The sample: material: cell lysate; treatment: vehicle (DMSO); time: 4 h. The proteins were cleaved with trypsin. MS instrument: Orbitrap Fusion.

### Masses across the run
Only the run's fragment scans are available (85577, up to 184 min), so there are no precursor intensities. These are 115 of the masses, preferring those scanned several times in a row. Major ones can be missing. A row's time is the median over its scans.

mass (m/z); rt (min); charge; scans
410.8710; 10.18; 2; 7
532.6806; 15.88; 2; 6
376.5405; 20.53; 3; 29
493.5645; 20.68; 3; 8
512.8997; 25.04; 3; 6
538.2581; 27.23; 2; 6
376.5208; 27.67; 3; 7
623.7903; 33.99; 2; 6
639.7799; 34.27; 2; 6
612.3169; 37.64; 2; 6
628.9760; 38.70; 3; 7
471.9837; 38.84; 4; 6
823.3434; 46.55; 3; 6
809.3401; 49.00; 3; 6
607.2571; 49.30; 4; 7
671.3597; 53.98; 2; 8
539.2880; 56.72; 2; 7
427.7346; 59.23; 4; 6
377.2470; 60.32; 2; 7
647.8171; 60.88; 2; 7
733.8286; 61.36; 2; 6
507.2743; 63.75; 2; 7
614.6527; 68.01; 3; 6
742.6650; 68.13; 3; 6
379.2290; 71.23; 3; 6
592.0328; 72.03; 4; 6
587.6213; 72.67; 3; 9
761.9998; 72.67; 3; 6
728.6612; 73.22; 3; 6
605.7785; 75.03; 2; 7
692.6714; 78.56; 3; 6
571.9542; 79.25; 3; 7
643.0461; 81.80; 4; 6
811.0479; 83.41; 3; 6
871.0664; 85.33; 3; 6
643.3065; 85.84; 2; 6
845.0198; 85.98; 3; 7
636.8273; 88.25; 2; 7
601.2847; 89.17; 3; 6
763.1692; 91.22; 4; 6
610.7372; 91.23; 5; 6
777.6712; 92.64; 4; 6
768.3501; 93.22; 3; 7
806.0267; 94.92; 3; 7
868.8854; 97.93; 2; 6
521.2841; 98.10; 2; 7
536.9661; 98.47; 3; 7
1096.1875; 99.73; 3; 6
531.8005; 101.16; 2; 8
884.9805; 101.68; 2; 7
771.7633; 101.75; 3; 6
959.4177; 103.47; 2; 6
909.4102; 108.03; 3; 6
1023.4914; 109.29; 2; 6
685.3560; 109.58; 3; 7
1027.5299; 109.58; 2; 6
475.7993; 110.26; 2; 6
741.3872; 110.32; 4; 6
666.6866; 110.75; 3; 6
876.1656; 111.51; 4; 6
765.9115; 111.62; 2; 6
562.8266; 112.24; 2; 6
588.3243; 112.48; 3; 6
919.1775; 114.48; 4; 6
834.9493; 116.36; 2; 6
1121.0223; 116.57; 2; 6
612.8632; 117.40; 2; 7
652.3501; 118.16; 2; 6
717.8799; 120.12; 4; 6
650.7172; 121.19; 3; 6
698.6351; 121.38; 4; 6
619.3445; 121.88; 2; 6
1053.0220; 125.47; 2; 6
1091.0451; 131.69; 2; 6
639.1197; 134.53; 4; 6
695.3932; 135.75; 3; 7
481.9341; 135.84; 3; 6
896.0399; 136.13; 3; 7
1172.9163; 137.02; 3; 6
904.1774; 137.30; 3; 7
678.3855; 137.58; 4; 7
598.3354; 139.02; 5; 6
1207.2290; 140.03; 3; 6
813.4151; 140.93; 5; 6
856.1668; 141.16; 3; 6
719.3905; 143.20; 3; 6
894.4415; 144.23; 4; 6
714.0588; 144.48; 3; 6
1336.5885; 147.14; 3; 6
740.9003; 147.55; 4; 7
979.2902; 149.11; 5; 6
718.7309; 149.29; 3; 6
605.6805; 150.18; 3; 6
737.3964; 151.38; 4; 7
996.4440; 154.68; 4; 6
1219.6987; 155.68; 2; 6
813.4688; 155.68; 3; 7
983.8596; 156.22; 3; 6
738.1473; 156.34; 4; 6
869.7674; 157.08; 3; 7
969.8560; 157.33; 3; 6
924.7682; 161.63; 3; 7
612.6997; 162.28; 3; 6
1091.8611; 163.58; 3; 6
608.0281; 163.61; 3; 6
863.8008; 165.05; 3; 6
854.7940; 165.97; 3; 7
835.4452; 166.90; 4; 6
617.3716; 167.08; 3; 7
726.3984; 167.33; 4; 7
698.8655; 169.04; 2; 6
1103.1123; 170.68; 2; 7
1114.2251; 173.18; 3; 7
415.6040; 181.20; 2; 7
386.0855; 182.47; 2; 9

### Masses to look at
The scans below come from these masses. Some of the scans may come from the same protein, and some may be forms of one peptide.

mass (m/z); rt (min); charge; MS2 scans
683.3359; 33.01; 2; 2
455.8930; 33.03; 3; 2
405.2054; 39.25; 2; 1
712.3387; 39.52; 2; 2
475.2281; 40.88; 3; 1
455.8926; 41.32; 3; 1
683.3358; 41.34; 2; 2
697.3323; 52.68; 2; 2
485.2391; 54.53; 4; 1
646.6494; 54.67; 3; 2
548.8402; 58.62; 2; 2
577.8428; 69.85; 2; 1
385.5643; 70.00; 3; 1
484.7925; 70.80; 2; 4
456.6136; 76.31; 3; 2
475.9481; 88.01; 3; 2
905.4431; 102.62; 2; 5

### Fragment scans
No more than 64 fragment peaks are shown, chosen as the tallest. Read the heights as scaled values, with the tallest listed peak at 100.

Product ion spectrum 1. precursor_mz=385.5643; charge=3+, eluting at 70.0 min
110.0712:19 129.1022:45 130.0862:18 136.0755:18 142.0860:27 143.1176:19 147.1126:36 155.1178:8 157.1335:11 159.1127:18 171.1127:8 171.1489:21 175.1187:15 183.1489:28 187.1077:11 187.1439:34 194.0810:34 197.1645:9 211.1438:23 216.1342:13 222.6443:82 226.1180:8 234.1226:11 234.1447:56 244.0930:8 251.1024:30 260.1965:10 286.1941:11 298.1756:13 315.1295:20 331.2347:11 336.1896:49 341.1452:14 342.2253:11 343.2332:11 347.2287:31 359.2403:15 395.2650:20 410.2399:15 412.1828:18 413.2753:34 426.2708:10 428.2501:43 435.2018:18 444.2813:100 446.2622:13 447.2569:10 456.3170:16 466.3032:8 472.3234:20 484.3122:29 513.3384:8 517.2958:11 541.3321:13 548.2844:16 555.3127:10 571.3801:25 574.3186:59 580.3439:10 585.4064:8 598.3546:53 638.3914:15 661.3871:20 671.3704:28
Top hit: K(cm)LLAPGADAIK
Probability correct: 75%
Peaks accounted for:
147.1126: y1
260.1965: y2
331.2347: y3
446.2622: y4
517.2958: y5
574.3186: y6
671.3704: y7
336.1896: y7++
428.2501: y9++
413.2753: b3
484.3122: b4
638.3914: b6
129.1022: y1-H2O
130.0862: y1-NH3
142.0860: b2-NH3++
395.2650: b3-H2O
466.3032: b4-H2O
234.1447: b4-NH3++
159.1127: a1
456.3170: a4
226.1180: int(APG)
244.0930: int(GAD)
315.1295: int(GADA)
341.1452: int(PGAD)
412.1828: int(PGADA)

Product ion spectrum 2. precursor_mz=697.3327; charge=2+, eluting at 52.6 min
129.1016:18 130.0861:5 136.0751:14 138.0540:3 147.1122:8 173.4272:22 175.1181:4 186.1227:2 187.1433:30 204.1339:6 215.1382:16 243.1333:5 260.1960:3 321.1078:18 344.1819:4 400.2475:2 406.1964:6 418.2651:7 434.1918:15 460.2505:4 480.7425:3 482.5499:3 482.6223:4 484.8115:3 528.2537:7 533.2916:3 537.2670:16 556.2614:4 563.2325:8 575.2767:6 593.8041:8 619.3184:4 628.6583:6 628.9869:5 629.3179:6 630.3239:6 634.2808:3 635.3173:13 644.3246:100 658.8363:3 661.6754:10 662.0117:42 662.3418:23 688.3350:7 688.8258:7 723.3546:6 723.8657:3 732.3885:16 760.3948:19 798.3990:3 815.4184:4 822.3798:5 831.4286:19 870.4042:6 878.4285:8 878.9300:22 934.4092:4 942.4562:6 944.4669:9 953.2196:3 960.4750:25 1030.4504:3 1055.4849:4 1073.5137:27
Top hit: (fo)-EYIEAGKDQQGK
Probability correct: 90%
Peaks accounted for:
147.1122: y1
204.1339: y2
460.2505: y4
575.2767: y5
760.3948: y7
831.4286: y8
960.4750: y9
480.7425: y9++
321.1078: b2
434.1918: b3
563.2325: b4
934.4092: b8
129.1016: y1-H2O
130.0861: y1-NH3
186.1227: y2-H2O
942.4562: y9-H2O
406.1964: a3
688.3350: parent-H2O++
688.8258: parent-NH3++
136.0751: imm(Y)

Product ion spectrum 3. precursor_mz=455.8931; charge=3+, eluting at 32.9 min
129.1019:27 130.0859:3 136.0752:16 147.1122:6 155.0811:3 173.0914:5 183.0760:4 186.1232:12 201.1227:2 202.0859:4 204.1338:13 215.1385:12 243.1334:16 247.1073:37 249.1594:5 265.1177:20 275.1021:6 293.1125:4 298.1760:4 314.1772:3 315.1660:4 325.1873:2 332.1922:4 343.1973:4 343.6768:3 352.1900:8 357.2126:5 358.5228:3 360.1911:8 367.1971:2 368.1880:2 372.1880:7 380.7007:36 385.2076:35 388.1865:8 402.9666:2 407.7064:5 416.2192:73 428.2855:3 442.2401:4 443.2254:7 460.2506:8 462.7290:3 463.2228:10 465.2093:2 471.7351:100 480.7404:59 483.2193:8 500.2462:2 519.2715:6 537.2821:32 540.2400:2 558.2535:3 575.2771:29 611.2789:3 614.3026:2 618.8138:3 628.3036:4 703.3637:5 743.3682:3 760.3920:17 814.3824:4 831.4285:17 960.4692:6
Relative to scan 2, this peptide measures about 27.99 Da lighter. Recurring here: that scan's y1, y2, y4, y5, y7, y8, y9 and y9++. Shifted by that mass: scan 2's b2 to 293.1125.
Top hit: EYIEAGKDQQGK
Probability correct: 99%
Peaks accounted for:
147.1122: y1
204.1338: y2
332.1922: y3
460.2506: y4
575.2771: y5
352.1900: y6++
760.3920: y7
380.7007: y7++
831.4285: y8
416.2192: y8++
960.4692: y9
480.7404: y9++
537.2821: y10++
358.5228: y10+++
618.8138: y11++
293.1125: b2
129.1019: y1-H2O
130.0859: y1-NH3
186.1232: y2-H2O
315.1660: y3-NH3
442.2401: y4-H2O
443.2254: y4-NH3
558.2535: y5-NH3
343.6768: y6-NH3++
743.3682: y7-NH3
372.1880: y7-NH3++
407.7064: y8-NH3++
471.7351: y9-H2O++
275.1021: b2-H2O
388.1865: b3-H2O
265.1177: a2
215.1385: int(IE-CO)
243.1334: int(IE)
500.2462: int(KDQQ)
136.0752: imm(Y)

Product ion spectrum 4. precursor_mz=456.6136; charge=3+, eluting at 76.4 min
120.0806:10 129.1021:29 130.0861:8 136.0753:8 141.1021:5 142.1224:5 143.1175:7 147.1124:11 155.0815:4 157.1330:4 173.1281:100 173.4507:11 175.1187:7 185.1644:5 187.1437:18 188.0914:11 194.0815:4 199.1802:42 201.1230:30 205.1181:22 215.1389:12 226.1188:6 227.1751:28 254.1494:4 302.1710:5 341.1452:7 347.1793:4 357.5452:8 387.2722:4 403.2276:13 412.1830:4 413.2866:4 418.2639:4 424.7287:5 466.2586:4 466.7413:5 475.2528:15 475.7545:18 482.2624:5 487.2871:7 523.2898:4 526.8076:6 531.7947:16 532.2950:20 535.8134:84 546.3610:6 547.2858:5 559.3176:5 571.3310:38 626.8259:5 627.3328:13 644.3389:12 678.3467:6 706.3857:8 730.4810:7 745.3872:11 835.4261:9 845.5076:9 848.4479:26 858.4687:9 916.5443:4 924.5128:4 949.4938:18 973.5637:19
Top hit: LLAPGADAIKATVK
Probability correct: 99%
Peaks accounted for:
147.1124: y1
418.2639: y4
546.3610: y5
730.4810: y7
845.5076: y8
916.5443: y9
973.5637: y10
487.2871: y10++
535.8134: y11++
357.5452: y11+++
571.3310: y12++
227.1751: b2
129.1021: y1-H2O
130.0861: y1-NH3
201.1230: y4-NH3++
526.8076: y11-H2O++
199.1802: a2
226.1188: int(APG)
341.1452: int(PGAD)
412.1830: int(PGADA)

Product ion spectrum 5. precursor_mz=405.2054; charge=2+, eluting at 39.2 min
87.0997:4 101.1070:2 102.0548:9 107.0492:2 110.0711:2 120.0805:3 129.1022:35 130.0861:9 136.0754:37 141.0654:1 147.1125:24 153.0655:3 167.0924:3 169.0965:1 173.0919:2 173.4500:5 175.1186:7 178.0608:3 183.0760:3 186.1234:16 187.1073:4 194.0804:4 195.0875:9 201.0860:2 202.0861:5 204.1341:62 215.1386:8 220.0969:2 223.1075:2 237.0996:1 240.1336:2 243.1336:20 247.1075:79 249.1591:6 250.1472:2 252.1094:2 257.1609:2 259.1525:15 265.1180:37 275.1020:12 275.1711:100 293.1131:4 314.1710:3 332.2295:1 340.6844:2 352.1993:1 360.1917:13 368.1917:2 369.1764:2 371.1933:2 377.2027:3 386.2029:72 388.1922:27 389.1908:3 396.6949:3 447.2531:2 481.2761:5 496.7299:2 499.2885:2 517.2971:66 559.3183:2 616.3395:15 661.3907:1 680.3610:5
Compared with scan 3, the neutral mass is about 556.26 Da lighter. Recurring here: scan 3's b2, y1 and y2. Shifted by that mass, divided by the ion's charge: that scan's y8 to 275.1711 (y3 here), y10++ to 259.1525 (y5++ here), y11++ to 340.6844 (y6++ here).
Top hit: EYIEAGK
Probability correct: 90%
Peaks accounted for:
147.1125: y1
204.1341: y2
275.1711: y3
517.2971: y5
259.1525: y5++
680.3610: y6
340.6844: y6++
293.1131: b2
129.1022: y1-H2O
130.0861: y1-NH3
186.1234: y2-H2O
187.1073: y2-NH3
257.1609: y3-H2O
386.2029: y4-H2O
499.2885: y5-H2O
250.1472: y5-H2O++
275.1020: b2-H2O
102.0548: a1
265.1180: a2
396.6949: parent-NH3++
173.0919: int(EA-CO)
183.0760: int(EA-H2O)
201.0860: int(EA)
215.1386: int(IE-CO)
243.1336: int(IE)
314.1710: int(IEA)
371.1933: int(IEAG)
101.1070: imm(K)
136.0754: imm(Y)

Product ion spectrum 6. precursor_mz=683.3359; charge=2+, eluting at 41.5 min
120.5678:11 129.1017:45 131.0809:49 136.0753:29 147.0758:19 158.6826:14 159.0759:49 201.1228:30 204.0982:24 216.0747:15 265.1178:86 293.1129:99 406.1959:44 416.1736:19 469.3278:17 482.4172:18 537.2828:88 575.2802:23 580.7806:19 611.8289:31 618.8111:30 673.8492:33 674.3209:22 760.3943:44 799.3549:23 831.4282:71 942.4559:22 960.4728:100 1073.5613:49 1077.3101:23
Same neutral mass as scan 3, in a different charge state, but 9 min later. The peaks in common include that scan's b2, y5, y7, y8, y9, y10++ and y11++.
Top hit: EYIEAGKDQQGK
Probability correct: 99%
Peaks accounted for:
575.2802: y5
760.3943: y7
831.4282: y8
960.4728: y9
1073.5613: y10
537.2828: y10++
618.8111: y11++
293.1129: b2
406.1959: b3
129.1017: y1-H2O
942.4559: y9-H2O
265.1178: a2
674.3209: parent-H2O++
136.0753: imm(Y)

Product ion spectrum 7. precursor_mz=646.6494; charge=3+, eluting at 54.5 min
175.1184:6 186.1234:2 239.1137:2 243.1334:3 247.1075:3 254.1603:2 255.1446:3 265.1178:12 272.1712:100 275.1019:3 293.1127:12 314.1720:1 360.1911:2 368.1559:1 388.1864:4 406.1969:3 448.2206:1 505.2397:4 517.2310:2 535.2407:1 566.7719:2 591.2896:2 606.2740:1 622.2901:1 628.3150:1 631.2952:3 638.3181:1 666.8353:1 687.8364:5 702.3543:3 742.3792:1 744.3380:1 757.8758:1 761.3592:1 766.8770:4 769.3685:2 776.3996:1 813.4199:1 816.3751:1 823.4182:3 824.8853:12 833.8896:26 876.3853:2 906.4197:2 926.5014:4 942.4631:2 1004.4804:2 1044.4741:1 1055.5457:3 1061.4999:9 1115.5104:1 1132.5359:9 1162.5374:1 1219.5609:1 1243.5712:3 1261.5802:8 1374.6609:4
Compared with scan 3, this peptide measures about 572.27 Da heavier. Shared peaks include scan 3's b2. Shifted by that mass, divided by the ion's charge: scan 3's y2 to 776.3996 (y7 here), y6++ to 638.3181 (y11++ here), y7++ to 666.8353 (y12++ here), y8++ to 702.3543 (y13++ here), y9++ to 766.8770 (y14++ here).
Top hit: EYIEAGKDQQGKGFDPR
Probability correct: 99%
Peaks accounted for:
175.1184: y1
272.1712: y2
591.2896: y5
360.1911: y6++
776.3996: y7
638.3181: y11++
666.8353: y12++
702.3543: y13++
766.8770: y14++
823.4182: y15++
293.1127: b2
406.1969: b3
535.2407: b4
606.2740: b5
906.4197: b8
1162.5374: b10
1219.5609: b11
833.8896: b15++
254.1603: y2-H2O
255.1446: y2-NH3
757.8758: y14-H2O++
275.1019: b2-H2O
388.1864: b3-H2O
517.2310: b4-H2O
824.8853: b15-H2O++
265.1178: a2
186.1234: int(GK)
243.1334: int(IE)
314.1720: int(IEA)
448.2206: int(KGFD)

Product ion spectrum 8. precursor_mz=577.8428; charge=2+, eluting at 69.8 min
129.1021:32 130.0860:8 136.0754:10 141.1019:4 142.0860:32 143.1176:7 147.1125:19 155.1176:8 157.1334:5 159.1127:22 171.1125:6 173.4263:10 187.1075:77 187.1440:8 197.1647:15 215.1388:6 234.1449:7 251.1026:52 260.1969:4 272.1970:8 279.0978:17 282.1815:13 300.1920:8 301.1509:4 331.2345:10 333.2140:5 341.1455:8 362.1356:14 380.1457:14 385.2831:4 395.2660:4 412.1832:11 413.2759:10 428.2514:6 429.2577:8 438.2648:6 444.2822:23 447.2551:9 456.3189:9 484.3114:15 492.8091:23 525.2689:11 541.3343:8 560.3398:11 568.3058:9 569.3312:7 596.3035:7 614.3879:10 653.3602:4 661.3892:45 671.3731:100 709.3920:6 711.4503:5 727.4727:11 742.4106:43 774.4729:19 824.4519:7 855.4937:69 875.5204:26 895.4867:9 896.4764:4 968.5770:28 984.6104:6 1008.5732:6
Top hit: K(cm)LLAPGADAIK
Probability correct: 75%
Peaks accounted for:
147.1125: y1
260.1969: y2
331.2345: y3
671.3731: y7
742.4106: y8
855.4937: y9
428.2514: y9++
968.5770: y10
300.1920: b2
413.2759: b3
484.3114: b4
824.4519: b8
895.4867: b9
1008.5732: b10
129.1021: y1-H2O
130.0860: y1-NH3
653.3602: y7-H2O
282.1815: b2-H2O
395.2660: b3-H2O
159.1127: a1
272.1970: a2
385.2831: a3
456.3189: a4
569.3312: parent-NH3++
341.1455: int(PGAD)
412.1832: int(PGADA)
525.2689: int(PGADAI)

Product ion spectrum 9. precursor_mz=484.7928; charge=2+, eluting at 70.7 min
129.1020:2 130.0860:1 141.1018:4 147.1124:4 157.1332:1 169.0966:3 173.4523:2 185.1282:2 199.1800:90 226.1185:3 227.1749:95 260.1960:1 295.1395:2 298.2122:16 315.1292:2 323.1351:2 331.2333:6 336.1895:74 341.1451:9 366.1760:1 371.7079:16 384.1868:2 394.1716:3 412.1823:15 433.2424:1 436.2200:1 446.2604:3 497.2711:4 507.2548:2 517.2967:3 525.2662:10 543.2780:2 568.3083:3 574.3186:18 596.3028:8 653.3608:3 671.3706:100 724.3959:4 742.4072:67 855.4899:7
Against scan 4, the neutral mass is about 399.25 Da lighter. Shared peaks include that scan's b2 and y1. Moved by the same mass, divided by the ion's charge: scan 4's y7 to 331.2333 (y3 here), y8 to 446.2604 (y4 here), y9 to 517.2967 (y5 here), y10 to 574.3186 (y6 here), y11++ to 336.1895 (y7++ here).
Top hit: LLAPGADAIK
Probability correct: 99%
Peaks accounted for:
147.1124: y1
260.1960: y2
331.2333: y3
446.2604: y4
517.2967: y5
574.3186: y6
671.3706: y7
336.1895: y7++
742.4072: y8
371.7079: y8++
855.4899: y9
227.1749: b2
298.2122: b3
129.1020: y1-H2O
130.0860: y1-NH3
653.3608: y7-H2O
724.3959: y8-H2O
199.1800: a2
141.1018: int(AP-CO)
157.1332: int(LA-CO)
169.0966: int(AP)
185.1282: int(LA)
226.1185: int(APG)
315.1292: int(GADA)
341.1451: int(PGAD)
412.1823: int(PGADA)
525.2662: int(PGADAI)

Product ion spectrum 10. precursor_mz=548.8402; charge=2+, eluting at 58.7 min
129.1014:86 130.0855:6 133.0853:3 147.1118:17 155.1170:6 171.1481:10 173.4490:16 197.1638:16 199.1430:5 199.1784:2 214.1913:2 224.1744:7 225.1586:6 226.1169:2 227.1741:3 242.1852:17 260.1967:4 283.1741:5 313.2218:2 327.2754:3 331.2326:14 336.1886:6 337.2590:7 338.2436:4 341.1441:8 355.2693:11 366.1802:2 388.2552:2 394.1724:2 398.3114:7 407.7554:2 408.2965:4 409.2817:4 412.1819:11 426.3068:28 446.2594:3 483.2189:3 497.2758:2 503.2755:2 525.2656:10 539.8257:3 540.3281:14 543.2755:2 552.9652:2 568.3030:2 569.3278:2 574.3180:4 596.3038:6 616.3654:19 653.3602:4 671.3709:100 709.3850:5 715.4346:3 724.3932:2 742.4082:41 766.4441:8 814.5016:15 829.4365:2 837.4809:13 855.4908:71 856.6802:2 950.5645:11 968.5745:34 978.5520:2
Compared with scan 9, the neutral mass is about 128.09 Da heavier. The peaks in common include scan 9's y2, y3, y4, y6, y7, y7++, y8 and y9. Shifted by that mass: that scan's b2 to 355.2693 (b3 here), b3 to 426.3068 (b4 here).
Top hit: KLLAPGADAIK
Probability correct: 99%
Peaks accounted for:
147.1118: y1
260.1967: y2
331.2326: y3
446.2594: y4
574.3180: y6
671.3709: y7
336.1886: y7++
742.4082: y8
855.4908: y9
968.5745: y10
242.1852: b2
355.2693: b3
426.3068: b4
766.4441: b8
837.4809: b9
950.5645: b10
129.1014: y1-H2O
130.0855: y1-NH3
313.2218: y3-H2O
653.3602: y7-H2O
724.3932: y8-H2O
224.1744: b2-H2O
225.1586: b2-NH3
337.2590: b3-H2O
338.2436: b3-NH3
408.2965: b4-H2O
409.2817: b4-NH3
214.1913: a2
327.2754: a3
398.3114: a4
540.3281: parent-NH3++
199.1784: int(LL-CO)
226.1169: int(APG)
227.1741: int(LL)
341.1441: int(PGAD)
412.1819: int(PGADA)
525.2656: int(PGADAI)

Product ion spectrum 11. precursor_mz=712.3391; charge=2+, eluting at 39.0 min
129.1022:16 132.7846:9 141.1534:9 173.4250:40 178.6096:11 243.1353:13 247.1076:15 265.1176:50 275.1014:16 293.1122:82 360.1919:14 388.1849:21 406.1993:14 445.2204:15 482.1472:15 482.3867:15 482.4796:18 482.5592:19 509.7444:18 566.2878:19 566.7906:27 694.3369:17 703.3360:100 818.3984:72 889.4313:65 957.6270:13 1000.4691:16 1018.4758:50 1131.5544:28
Top hit: EYIEAGK(cm)DQQGK
Probability correct: 35%
Peaks accounted for:
818.3984: y7
889.4313: y8
445.2204: y8++
1018.4758: y9
509.7444: y9++
1131.5544: y10
566.2878: y10++
293.1122: b2
406.1993: b3
129.1022: y1-H2O
1000.4691: y9-H2O
275.1014: b2-H2O
388.1849: b3-H2O
265.1176: a2
703.3360: parent-H2O++
243.1353: int(IE)

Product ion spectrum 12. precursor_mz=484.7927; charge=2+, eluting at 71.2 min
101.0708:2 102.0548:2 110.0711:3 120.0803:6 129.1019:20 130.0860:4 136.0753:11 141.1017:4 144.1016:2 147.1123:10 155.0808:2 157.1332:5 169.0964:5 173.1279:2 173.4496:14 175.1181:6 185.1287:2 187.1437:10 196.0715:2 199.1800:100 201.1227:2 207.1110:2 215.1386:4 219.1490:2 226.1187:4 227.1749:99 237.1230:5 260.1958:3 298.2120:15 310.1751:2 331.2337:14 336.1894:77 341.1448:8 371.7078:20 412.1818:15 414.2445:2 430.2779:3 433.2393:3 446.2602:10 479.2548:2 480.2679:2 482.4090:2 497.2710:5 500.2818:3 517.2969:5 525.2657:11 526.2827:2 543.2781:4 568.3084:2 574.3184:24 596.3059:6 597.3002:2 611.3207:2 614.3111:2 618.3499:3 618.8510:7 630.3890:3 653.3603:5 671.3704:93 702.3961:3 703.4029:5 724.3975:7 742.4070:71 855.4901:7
The same precursor as scan 9 and at about the same time. Recurring here: that scan's y4, y5, y6, y7, y7++, y8, y8++ and y9.
Top hit: LLAPGADAIK
Probability correct: 99%
Peaks accounted for:
147.1123: y1
260.1958: y2
331.2337: y3
446.2602: y4
517.2969: y5
574.3184: y6
671.3704: y7
336.1894: y7++
742.4070: y8
371.7078: y8++
855.4901: y9
227.1749: b2
298.2120: b3
129.1019: y1-H2O
130.0860: y1-NH3
653.3603: y7-H2O
724.3975: y8-H2O
199.1800: a2
141.1017: int(AP-CO)
155.0808: int(PG)
157.1332: int(LA-CO)
169.0964: int(AP)
185.1287: int(LA)
226.1187: int(APG)
341.1448: int(PGAD)
412.1818: int(PGADA)
525.2657: int(PGADAI)

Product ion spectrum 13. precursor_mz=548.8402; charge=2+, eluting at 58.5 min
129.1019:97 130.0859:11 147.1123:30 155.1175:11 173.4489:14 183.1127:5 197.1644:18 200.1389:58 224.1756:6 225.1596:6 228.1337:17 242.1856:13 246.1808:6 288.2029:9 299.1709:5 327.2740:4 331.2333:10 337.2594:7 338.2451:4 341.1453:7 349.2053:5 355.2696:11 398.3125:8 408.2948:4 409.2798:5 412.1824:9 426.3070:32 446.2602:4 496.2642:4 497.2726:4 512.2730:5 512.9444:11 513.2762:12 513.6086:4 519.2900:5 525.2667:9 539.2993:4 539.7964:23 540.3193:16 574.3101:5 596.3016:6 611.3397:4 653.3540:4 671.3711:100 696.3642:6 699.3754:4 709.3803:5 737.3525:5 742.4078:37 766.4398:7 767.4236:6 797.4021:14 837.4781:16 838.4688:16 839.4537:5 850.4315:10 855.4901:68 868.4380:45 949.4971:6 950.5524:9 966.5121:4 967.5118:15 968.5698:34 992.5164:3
Same precursor as scan 10 and at about the same time. Recurring here: that scan's b9, y1, y3, y4, y7, y8, y9 and y10.
Top hit: KLLAPGADAIK
Probability correct: 99%
Peaks accounted for:
147.1123: y1
331.2333: y3
446.2602: y4
671.3711: y7
742.4078: y8
855.4901: y9
968.5698: y10
242.1856: b2
355.2696: b3
426.3070: b4
766.4398: b8
837.4781: b9
129.1019: y1-H2O
130.0859: y1-NH3
653.3540: y7-H2O
838.4688: y9-NH3
224.1756: b2-H2O
225.1596: b2-NH3
337.2594: b3-H2O
338.2451: b3-NH3
408.2948: b4-H2O
409.2798: b4-NH3
327.2740: a3
398.3125: a4
540.3193: parent-NH3++
341.1453: int(PGAD)
412.1824: int(PGADA)
525.2667: int(PGADAI)
Looks chimeric with: NIAGEVYTTK, 2+, precursor 548.29. Ions: b2 228.1337, b3 299.1709, y3 349.2053, y4 512.2730, y5 611.3397, y7 797.4021, y8 868.4380

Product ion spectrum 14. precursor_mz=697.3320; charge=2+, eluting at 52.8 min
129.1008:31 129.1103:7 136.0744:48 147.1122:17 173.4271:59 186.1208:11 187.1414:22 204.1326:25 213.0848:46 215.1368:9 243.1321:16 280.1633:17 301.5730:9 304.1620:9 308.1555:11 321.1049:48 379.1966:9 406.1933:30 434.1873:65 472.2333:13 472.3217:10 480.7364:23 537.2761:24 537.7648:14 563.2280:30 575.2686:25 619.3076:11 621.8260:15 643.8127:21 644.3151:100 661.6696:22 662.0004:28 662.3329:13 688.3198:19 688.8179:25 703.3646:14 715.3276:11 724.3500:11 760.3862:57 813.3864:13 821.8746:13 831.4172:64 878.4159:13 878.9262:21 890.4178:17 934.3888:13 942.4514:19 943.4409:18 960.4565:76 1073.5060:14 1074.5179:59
The same precursor as scan 2 and at about the same time. The peaks in common include scan 2's b4, y1, y2, y5, y7, y8, y9 and y9++.
Top hit: (fo)-EYIEAGKDQQGK
Probability correct: 90%
Peaks accounted for:
147.1122: y1
204.1326: y2
575.2686: y5
703.3646: y6
760.3862: y7
831.4172: y8
960.4565: y9
480.7364: y9++
537.2761: y10++
321.1049: b2
434.1873: b3
563.2280: b4
129.1008: y1-H2O
186.1208: y2-H2O
942.4514: y9-H2O
943.4409: y9-NH3
406.1933: a3
688.3198: parent-H2O++
688.8179: parent-NH3++
215.1368: int(IE-CO)
243.1321: int(IE)
136.0744: imm(Y)

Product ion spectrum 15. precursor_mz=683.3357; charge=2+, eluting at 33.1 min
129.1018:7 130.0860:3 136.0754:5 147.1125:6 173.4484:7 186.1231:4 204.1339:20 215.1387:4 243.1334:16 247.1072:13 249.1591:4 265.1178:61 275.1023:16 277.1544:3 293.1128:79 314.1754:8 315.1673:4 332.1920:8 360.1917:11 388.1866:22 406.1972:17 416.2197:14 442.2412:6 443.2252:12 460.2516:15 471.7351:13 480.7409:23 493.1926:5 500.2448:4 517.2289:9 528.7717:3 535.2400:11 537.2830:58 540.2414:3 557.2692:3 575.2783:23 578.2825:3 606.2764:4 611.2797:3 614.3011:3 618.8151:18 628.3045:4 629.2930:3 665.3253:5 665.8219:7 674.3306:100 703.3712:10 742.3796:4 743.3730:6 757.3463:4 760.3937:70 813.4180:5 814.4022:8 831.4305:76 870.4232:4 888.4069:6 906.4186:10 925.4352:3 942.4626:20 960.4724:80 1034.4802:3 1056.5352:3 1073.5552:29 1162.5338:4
The same precursor as scan 6, but 8 min earlier. Shared peaks include that scan's b3, y5, y7, y8, y9, y10, y10++ and y11++.
Top hit: EYIEAGKDQQGK
Probability correct: 99%
Peaks accounted for:
147.1125: y1
204.1339: y2
332.1920: y3
460.2516: y4
575.2783: y5
703.3712: y6
760.3937: y7
831.4305: y8
416.2197: y8++
960.4724: y9
480.7409: y9++
1073.5552: y10
537.2830: y10++
618.8151: y11++
293.1128: b2
406.1972: b3
535.2400: b4
606.2764: b5
906.4186: b8
1034.4802: b9
1162.5338: b10
129.1018: y1-H2O
130.0860: y1-NH3
186.1231: y2-H2O
315.1673: y3-NH3
442.2412: y4-H2O
443.2252: y4-NH3
557.2692: y5-H2O
742.3796: y7-H2O
743.3730: y7-NH3
813.4180: y8-H2O
814.4022: y8-NH3
942.4626: y9-H2O
471.7351: y9-H2O++
1056.5352: y10-NH3
528.7717: y10-NH3++
275.1023: b2-H2O
388.1866: b3-H2O
517.2289: b4-H2O
888.4069: b8-H2O
265.1178: a2
578.2825: a5
674.3306: parent-H2O++
215.1387: int(IE-CO)
243.1334: int(IE)
249.1591: int(YI-CO)
277.1544: int(YI)
500.2448: int(KDQQ)
136.0754: imm(Y)

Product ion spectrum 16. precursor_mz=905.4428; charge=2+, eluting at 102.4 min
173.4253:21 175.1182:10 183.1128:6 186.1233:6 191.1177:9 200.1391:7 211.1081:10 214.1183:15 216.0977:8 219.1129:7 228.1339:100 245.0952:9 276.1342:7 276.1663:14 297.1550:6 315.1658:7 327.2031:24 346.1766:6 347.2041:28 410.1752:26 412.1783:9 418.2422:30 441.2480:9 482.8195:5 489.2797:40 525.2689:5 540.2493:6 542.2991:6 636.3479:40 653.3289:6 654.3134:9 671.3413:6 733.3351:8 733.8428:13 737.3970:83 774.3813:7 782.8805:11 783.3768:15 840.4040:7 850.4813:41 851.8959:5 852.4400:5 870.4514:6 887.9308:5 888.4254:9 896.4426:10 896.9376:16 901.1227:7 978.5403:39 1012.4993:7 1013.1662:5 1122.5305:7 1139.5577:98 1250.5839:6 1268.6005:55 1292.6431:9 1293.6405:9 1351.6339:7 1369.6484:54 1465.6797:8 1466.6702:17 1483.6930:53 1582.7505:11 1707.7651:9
Top hit: INVNTEC[+58.0055]QLTFAAATR
Probability correct: 90%
Peaks accounted for:
175.1182: y1
276.1663: y2
347.2041: y3
418.2422: y4
489.2797: y5
636.3479: y6
737.3970: y7
850.4813: y8
978.5403: y9
1139.5577: y10
1268.6005: y11
1369.6484: y12
1483.6930: y13
1582.7505: y14
228.1339: b2
327.2031: b3
441.2480: b4
542.2991: b5
671.3413: b6
1122.5305: y10-NH3
1250.5839: y11-H2O
1351.6339: y12-H2O
1465.6797: y13-H2O
1466.6702: y13-NH3
733.3351: y13-H2O++
733.8428: y13-NH3++
782.8805: y14-H2O++
783.3768: y14-NH3++
211.1081: b2-NH3
525.2689: b5-NH3
653.3289: b6-H2O
654.3134: b6-NH3
200.1391: a2
896.4426: parent-H2O++
896.9376: parent-NH3++
186.1233: int(NV-CO)
191.1177: int(FA-CO)
214.1183: int(NV)
216.0977: int(NT)
219.1129: int(FA)
297.1550: int(VNT-H2O)
315.1658: int(VNT)

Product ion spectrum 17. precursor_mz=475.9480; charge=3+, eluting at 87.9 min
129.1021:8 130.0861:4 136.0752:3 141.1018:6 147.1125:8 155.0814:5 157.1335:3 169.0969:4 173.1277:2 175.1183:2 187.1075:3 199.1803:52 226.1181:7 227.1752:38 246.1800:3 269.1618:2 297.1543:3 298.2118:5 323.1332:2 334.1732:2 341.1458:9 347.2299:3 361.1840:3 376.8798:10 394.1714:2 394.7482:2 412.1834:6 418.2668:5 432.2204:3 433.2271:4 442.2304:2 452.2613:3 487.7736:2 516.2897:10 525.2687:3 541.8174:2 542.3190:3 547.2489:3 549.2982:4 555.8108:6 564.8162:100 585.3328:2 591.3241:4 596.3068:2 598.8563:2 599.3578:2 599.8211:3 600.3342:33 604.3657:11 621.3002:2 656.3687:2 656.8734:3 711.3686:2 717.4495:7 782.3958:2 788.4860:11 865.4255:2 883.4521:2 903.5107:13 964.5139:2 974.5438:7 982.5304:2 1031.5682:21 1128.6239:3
Relative to scan 4, the neutral mass is about 58.00 Da heavier. Recurring here: that scan's b2, y1 and y4. Moved by the same mass: that scan's y5 to 604.3657, y7 to 788.4860, y8 to 903.5107, y9 to 974.5438, y10 to 1031.5682.
Top hit: LLAPGADAIK(cm)ATVK
Probability correct: 75%
Peaks accounted for:
147.1125: y1
246.1800: y2
347.2299: y3
418.2668: y4
604.3657: y5
717.4495: y6
788.4860: y7
394.7482: y7++
903.5107: y8
452.2613: y8++
974.5438: y9
487.7736: y9++
1031.5682: y10
516.2897: y10++
1128.6239: y11
564.8162: y11++
376.8798: y11+++
600.3342: y12++
656.8734: y13++
227.1752: b2
298.2118: b3
129.1021: y1-H2O
130.0861: y1-NH3
555.8108: y11-H2O++
591.3241: y12-H2O++
199.1803: a2
141.1018: int(AP-CO)
155.0814: int(PG)
169.0969: int(AP)
226.1181: int(APG)
297.1543: int(APGA)
341.1458: int(PGAD)
412.1834: int(PGADA)
525.2687: int(PGADAI)

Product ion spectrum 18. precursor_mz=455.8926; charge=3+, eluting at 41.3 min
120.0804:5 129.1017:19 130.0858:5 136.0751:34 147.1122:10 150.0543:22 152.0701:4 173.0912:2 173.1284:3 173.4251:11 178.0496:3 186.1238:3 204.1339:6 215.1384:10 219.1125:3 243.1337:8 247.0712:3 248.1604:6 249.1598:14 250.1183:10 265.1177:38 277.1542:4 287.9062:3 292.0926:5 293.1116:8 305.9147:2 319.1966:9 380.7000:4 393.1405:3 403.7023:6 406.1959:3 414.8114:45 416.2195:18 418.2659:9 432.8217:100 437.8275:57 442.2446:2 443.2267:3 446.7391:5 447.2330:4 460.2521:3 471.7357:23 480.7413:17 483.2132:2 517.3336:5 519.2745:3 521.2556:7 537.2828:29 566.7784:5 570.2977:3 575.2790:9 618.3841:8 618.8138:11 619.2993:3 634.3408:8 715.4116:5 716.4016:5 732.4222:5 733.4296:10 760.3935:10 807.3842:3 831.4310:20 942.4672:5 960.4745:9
Same neutral mass as scan 15, at another charge, but 8 min later. Shared peaks include that scan's y5, y7, y8, y8++, y9, y9++, y10++ and y11++.
Top hit: EYIEAGKDQQGK
Probability correct: 99%
Peaks accounted for:
147.1122: y1
204.1339: y2
460.2521: y4
575.2790: y5
760.3935: y7
380.7000: y7++
831.4310: y8
416.2195: y8++
960.4745: y9
480.7413: y9++
537.2828: y10++
618.8138: y11++
293.1116: b2
406.1959: b3
129.1017: y1-H2O
130.0858: y1-NH3
186.1238: y2-H2O
443.2267: y4-NH3
942.4672: y9-H2O
471.7357: y9-H2O++
265.1177: a2
136.0751: imm(Y)

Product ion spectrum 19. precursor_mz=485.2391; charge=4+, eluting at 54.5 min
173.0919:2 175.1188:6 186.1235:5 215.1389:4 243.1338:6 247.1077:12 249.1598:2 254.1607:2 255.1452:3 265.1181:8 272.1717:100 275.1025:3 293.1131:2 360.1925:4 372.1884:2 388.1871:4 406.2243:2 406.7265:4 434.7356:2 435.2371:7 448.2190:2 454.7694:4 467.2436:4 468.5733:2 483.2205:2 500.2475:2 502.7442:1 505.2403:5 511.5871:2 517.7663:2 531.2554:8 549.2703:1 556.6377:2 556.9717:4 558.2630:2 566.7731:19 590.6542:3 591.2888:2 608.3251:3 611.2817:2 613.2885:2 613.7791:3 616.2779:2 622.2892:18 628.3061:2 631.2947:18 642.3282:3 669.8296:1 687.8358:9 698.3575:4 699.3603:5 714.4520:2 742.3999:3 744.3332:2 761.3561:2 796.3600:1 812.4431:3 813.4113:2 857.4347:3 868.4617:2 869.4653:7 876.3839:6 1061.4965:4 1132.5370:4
Same neutral mass as scan 7, in a different charge state and at about the same time. The peaks in common include that scan's b2, y1, y2, y5 and y6++.
Top hit: EYIEAGKDQQGKGFDPR
Probability correct: 90%
Peaks accounted for:
175.1188: y1
272.1717: y2
591.2888: y5
360.1925: y6++
468.5733: y13+++
511.5871: y14+++
293.1131: b2
254.1607: y2-H2O
255.1452: y2-NH3
275.1025: b2-H2O
388.1871: b3-H2O
265.1181: a2
372.1884: int(KDQ)
448.2190: int(KGFD)
500.2475: int(KDQQ)

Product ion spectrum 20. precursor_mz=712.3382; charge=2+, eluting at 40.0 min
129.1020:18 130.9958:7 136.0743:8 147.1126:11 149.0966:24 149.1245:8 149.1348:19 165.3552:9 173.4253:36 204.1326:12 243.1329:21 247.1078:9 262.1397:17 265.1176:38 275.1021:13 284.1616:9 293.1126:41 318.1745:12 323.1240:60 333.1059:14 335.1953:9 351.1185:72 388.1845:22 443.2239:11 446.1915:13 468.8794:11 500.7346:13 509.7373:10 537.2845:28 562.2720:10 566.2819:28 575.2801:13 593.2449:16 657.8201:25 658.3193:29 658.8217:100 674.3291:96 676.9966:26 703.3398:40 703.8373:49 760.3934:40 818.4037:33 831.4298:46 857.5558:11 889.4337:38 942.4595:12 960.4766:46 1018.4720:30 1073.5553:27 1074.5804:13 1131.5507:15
Top hit: no reliable match

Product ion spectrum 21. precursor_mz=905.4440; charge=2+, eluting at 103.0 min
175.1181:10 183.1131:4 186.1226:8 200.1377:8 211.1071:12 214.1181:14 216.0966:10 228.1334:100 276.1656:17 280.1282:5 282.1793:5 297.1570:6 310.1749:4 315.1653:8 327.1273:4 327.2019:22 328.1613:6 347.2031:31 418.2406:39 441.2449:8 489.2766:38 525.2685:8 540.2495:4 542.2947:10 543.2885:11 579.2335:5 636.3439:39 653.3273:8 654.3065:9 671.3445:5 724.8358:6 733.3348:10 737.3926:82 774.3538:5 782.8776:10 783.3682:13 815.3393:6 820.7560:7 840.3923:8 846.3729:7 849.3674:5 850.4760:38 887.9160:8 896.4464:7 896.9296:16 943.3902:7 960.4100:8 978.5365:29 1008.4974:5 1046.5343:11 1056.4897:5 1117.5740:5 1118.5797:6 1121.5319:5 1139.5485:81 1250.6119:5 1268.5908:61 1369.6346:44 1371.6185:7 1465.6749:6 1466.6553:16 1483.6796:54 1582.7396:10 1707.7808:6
The same precursor as scan 16. Shared peaks include that scan's y7, y8, y9, y10, y11, y12, y13 and y14.
Top hit: INVNTEC[+58.0055]QLTFAAATR
Probability correct: 90%
Peaks accounted for:
175.1181: y1
276.1656: y2
347.2031: y3
418.2406: y4
489.2766: y5
636.3439: y6
737.3926: y7
850.4760: y8
978.5365: y9
1139.5485: y10
1268.5908: y11
1369.6346: y12
1483.6796: y13
1582.7396: y14
228.1334: b2
327.2019: b3
441.2449: b4
542.2947: b5
960.4100: b8
1121.5319: y10-H2O
1465.6749: y13-H2O
1466.6553: y13-NH3
733.3348: y13-H2O++
782.8776: y14-H2O++
783.3682: y14-NH3++
840.3923: y15-NH3++
211.1071: b2-NH3
310.1749: b3-NH3
525.2685: b5-NH3
653.3273: b6-H2O
654.3065: b6-NH3
200.1377: a2
896.9296: parent-NH3++
186.1226: int(NV-CO)
214.1181: int(NV)
216.0966: int(NT)
297.1570: int(VNT-H2O)
315.1653: int(VNT)
328.1613: int(NVN)

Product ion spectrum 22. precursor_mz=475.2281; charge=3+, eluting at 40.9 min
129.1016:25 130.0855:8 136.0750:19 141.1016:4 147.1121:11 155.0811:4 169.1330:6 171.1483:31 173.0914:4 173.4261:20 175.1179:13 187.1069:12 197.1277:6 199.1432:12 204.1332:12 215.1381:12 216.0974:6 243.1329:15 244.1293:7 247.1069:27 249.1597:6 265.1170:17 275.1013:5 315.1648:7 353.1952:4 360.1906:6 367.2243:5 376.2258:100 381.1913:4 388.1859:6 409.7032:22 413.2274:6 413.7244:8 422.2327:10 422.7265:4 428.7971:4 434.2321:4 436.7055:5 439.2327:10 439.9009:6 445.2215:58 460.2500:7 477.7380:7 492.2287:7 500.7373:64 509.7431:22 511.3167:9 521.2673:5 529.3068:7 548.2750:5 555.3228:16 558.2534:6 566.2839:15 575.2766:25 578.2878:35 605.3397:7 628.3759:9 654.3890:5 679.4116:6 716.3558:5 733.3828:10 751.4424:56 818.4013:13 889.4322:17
Compared with scan 3, this peptide measures about 58.00 Da heavier. The peaks in common include scan 3's y1, y2, y4 and y5. Shifted by that mass, divided by the ion's charge: that scan's y6++ to 381.1913, y7 to 818.4013, y7++ to 409.7032, y8 to 889.4322, y8++ to 445.2215.
Top hit: EYIEAGK(cm)DQQGK
Probability correct: 75%
Peaks accounted for:
147.1121: y1
204.1332: y2
460.2500: y4
575.2766: y5
381.1913: y6++
818.4013: y7
409.7032: y7++
889.4322: y8
445.2215: y8++
509.7431: y9++
566.2839: y10++
129.1016: y1-H2O
130.0855: y1-NH3
187.1069: y2-NH3
315.1648: y3-NH3
558.2534: y5-NH3
436.7055: y8-NH3++
500.7373: y9-H2O++
275.1013: b2-H2O
388.1859: b3-H2O
265.1170: a2
136.0750: imm(Y)

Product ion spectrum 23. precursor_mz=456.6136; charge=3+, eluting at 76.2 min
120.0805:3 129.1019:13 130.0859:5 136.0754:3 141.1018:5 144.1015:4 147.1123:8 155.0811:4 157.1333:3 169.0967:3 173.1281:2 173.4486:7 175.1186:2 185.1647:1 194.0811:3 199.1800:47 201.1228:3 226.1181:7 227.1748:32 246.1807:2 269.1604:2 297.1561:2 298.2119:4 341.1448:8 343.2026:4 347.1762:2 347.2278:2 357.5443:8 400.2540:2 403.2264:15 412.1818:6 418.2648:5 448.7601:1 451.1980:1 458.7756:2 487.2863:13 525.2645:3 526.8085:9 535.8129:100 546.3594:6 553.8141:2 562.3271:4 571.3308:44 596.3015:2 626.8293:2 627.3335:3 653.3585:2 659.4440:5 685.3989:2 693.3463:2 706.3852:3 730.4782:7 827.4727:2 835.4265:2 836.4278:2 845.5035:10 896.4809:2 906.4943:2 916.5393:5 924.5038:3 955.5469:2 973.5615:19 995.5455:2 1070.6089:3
Same precursor as scan 4 and at about the same time. Recurring here: that scan's y7, y8, y9, y10, y10++, y11++, y11+++ and y12++.
Top hit: LLAPGADAIKATVK
Probability correct: 99%
Peaks accounted for:
147.1123: y1
246.1807: y2
347.2278: y3
418.2648: y4
546.3594: y5
659.4440: y6
730.4782: y7
845.5035: y8
916.5393: y9
458.7756: y9++
973.5615: y10
487.2863: y10++
1070.6089: y11
535.8129: y11++
357.5443: y11+++
571.3308: y12++
227.1748: b2
298.2119: b3
129.1019: y1-H2O
130.0859: y1-NH3
400.2540: y4-H2O
201.1228: y4-NH3++
955.5469: y10-H2O
526.8085: y11-H2O++
562.3271: y12-H2O++
199.1800: a2
141.1018: int(AP-CO)
155.0811: int(PG)
169.0967: int(AP)
226.1181: int(APG)
297.1561: int(APGA)
341.1448: int(PGAD)
412.1818: int(PGADA)
525.2645: int(PGADAI)

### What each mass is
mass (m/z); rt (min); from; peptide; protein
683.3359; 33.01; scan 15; EYIEAGKDQQGK; fba
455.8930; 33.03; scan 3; EYIEAGKDQQGK; fba
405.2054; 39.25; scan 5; EYIEAGK; fba
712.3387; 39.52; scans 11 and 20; EYIEAGK(cm)DQQGK (only a guess); fba, if the peptide is right
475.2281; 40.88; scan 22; EYIEAGK(cm)DQQGK (uncertain); fba, if the peptide is right
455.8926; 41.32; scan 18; EYIEAGKDQQGK; fba
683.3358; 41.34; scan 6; EYIEAGKDQQGK; fba
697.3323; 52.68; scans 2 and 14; (fo)-EYIEAGKDQQGK; fba
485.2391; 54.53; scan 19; EYIEAGKDQQGKGFDPR; fba
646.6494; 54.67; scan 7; EYIEAGKDQQGKGFDPR; fba
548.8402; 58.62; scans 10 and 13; KLLAPGADAIK; fba
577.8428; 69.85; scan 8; K(cm)LLAPGADAIK (uncertain); fba, if the peptide is right
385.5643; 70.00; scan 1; K(cm)LLAPGADAIK (uncertain); fba, if the peptide is right
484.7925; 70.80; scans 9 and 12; LLAPGADAIK; fba
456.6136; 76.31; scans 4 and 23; LLAPGADAIKATVK; fba
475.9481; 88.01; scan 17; LLAPGADAIK(cm)ATVK (uncertain); fba, if the peptide is right
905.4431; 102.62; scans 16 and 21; INVNTEC[+58.0055]QLTFAAATR; fba

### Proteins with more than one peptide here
- Scans 2, 3, 4, 5, 6, 7, 9, 10, 12, 13, 14, 15, 16, 18, 19, 21 and 23: 7 peptides of Class II fructose-1,6-bisphosphate aldolase (fba, A0A3E2VSQ5, Enterocloster citroniae). These scans cover residues 228-275 of its 287 residues. Scans 1, 8, 11, 17 and 22 may belong here too.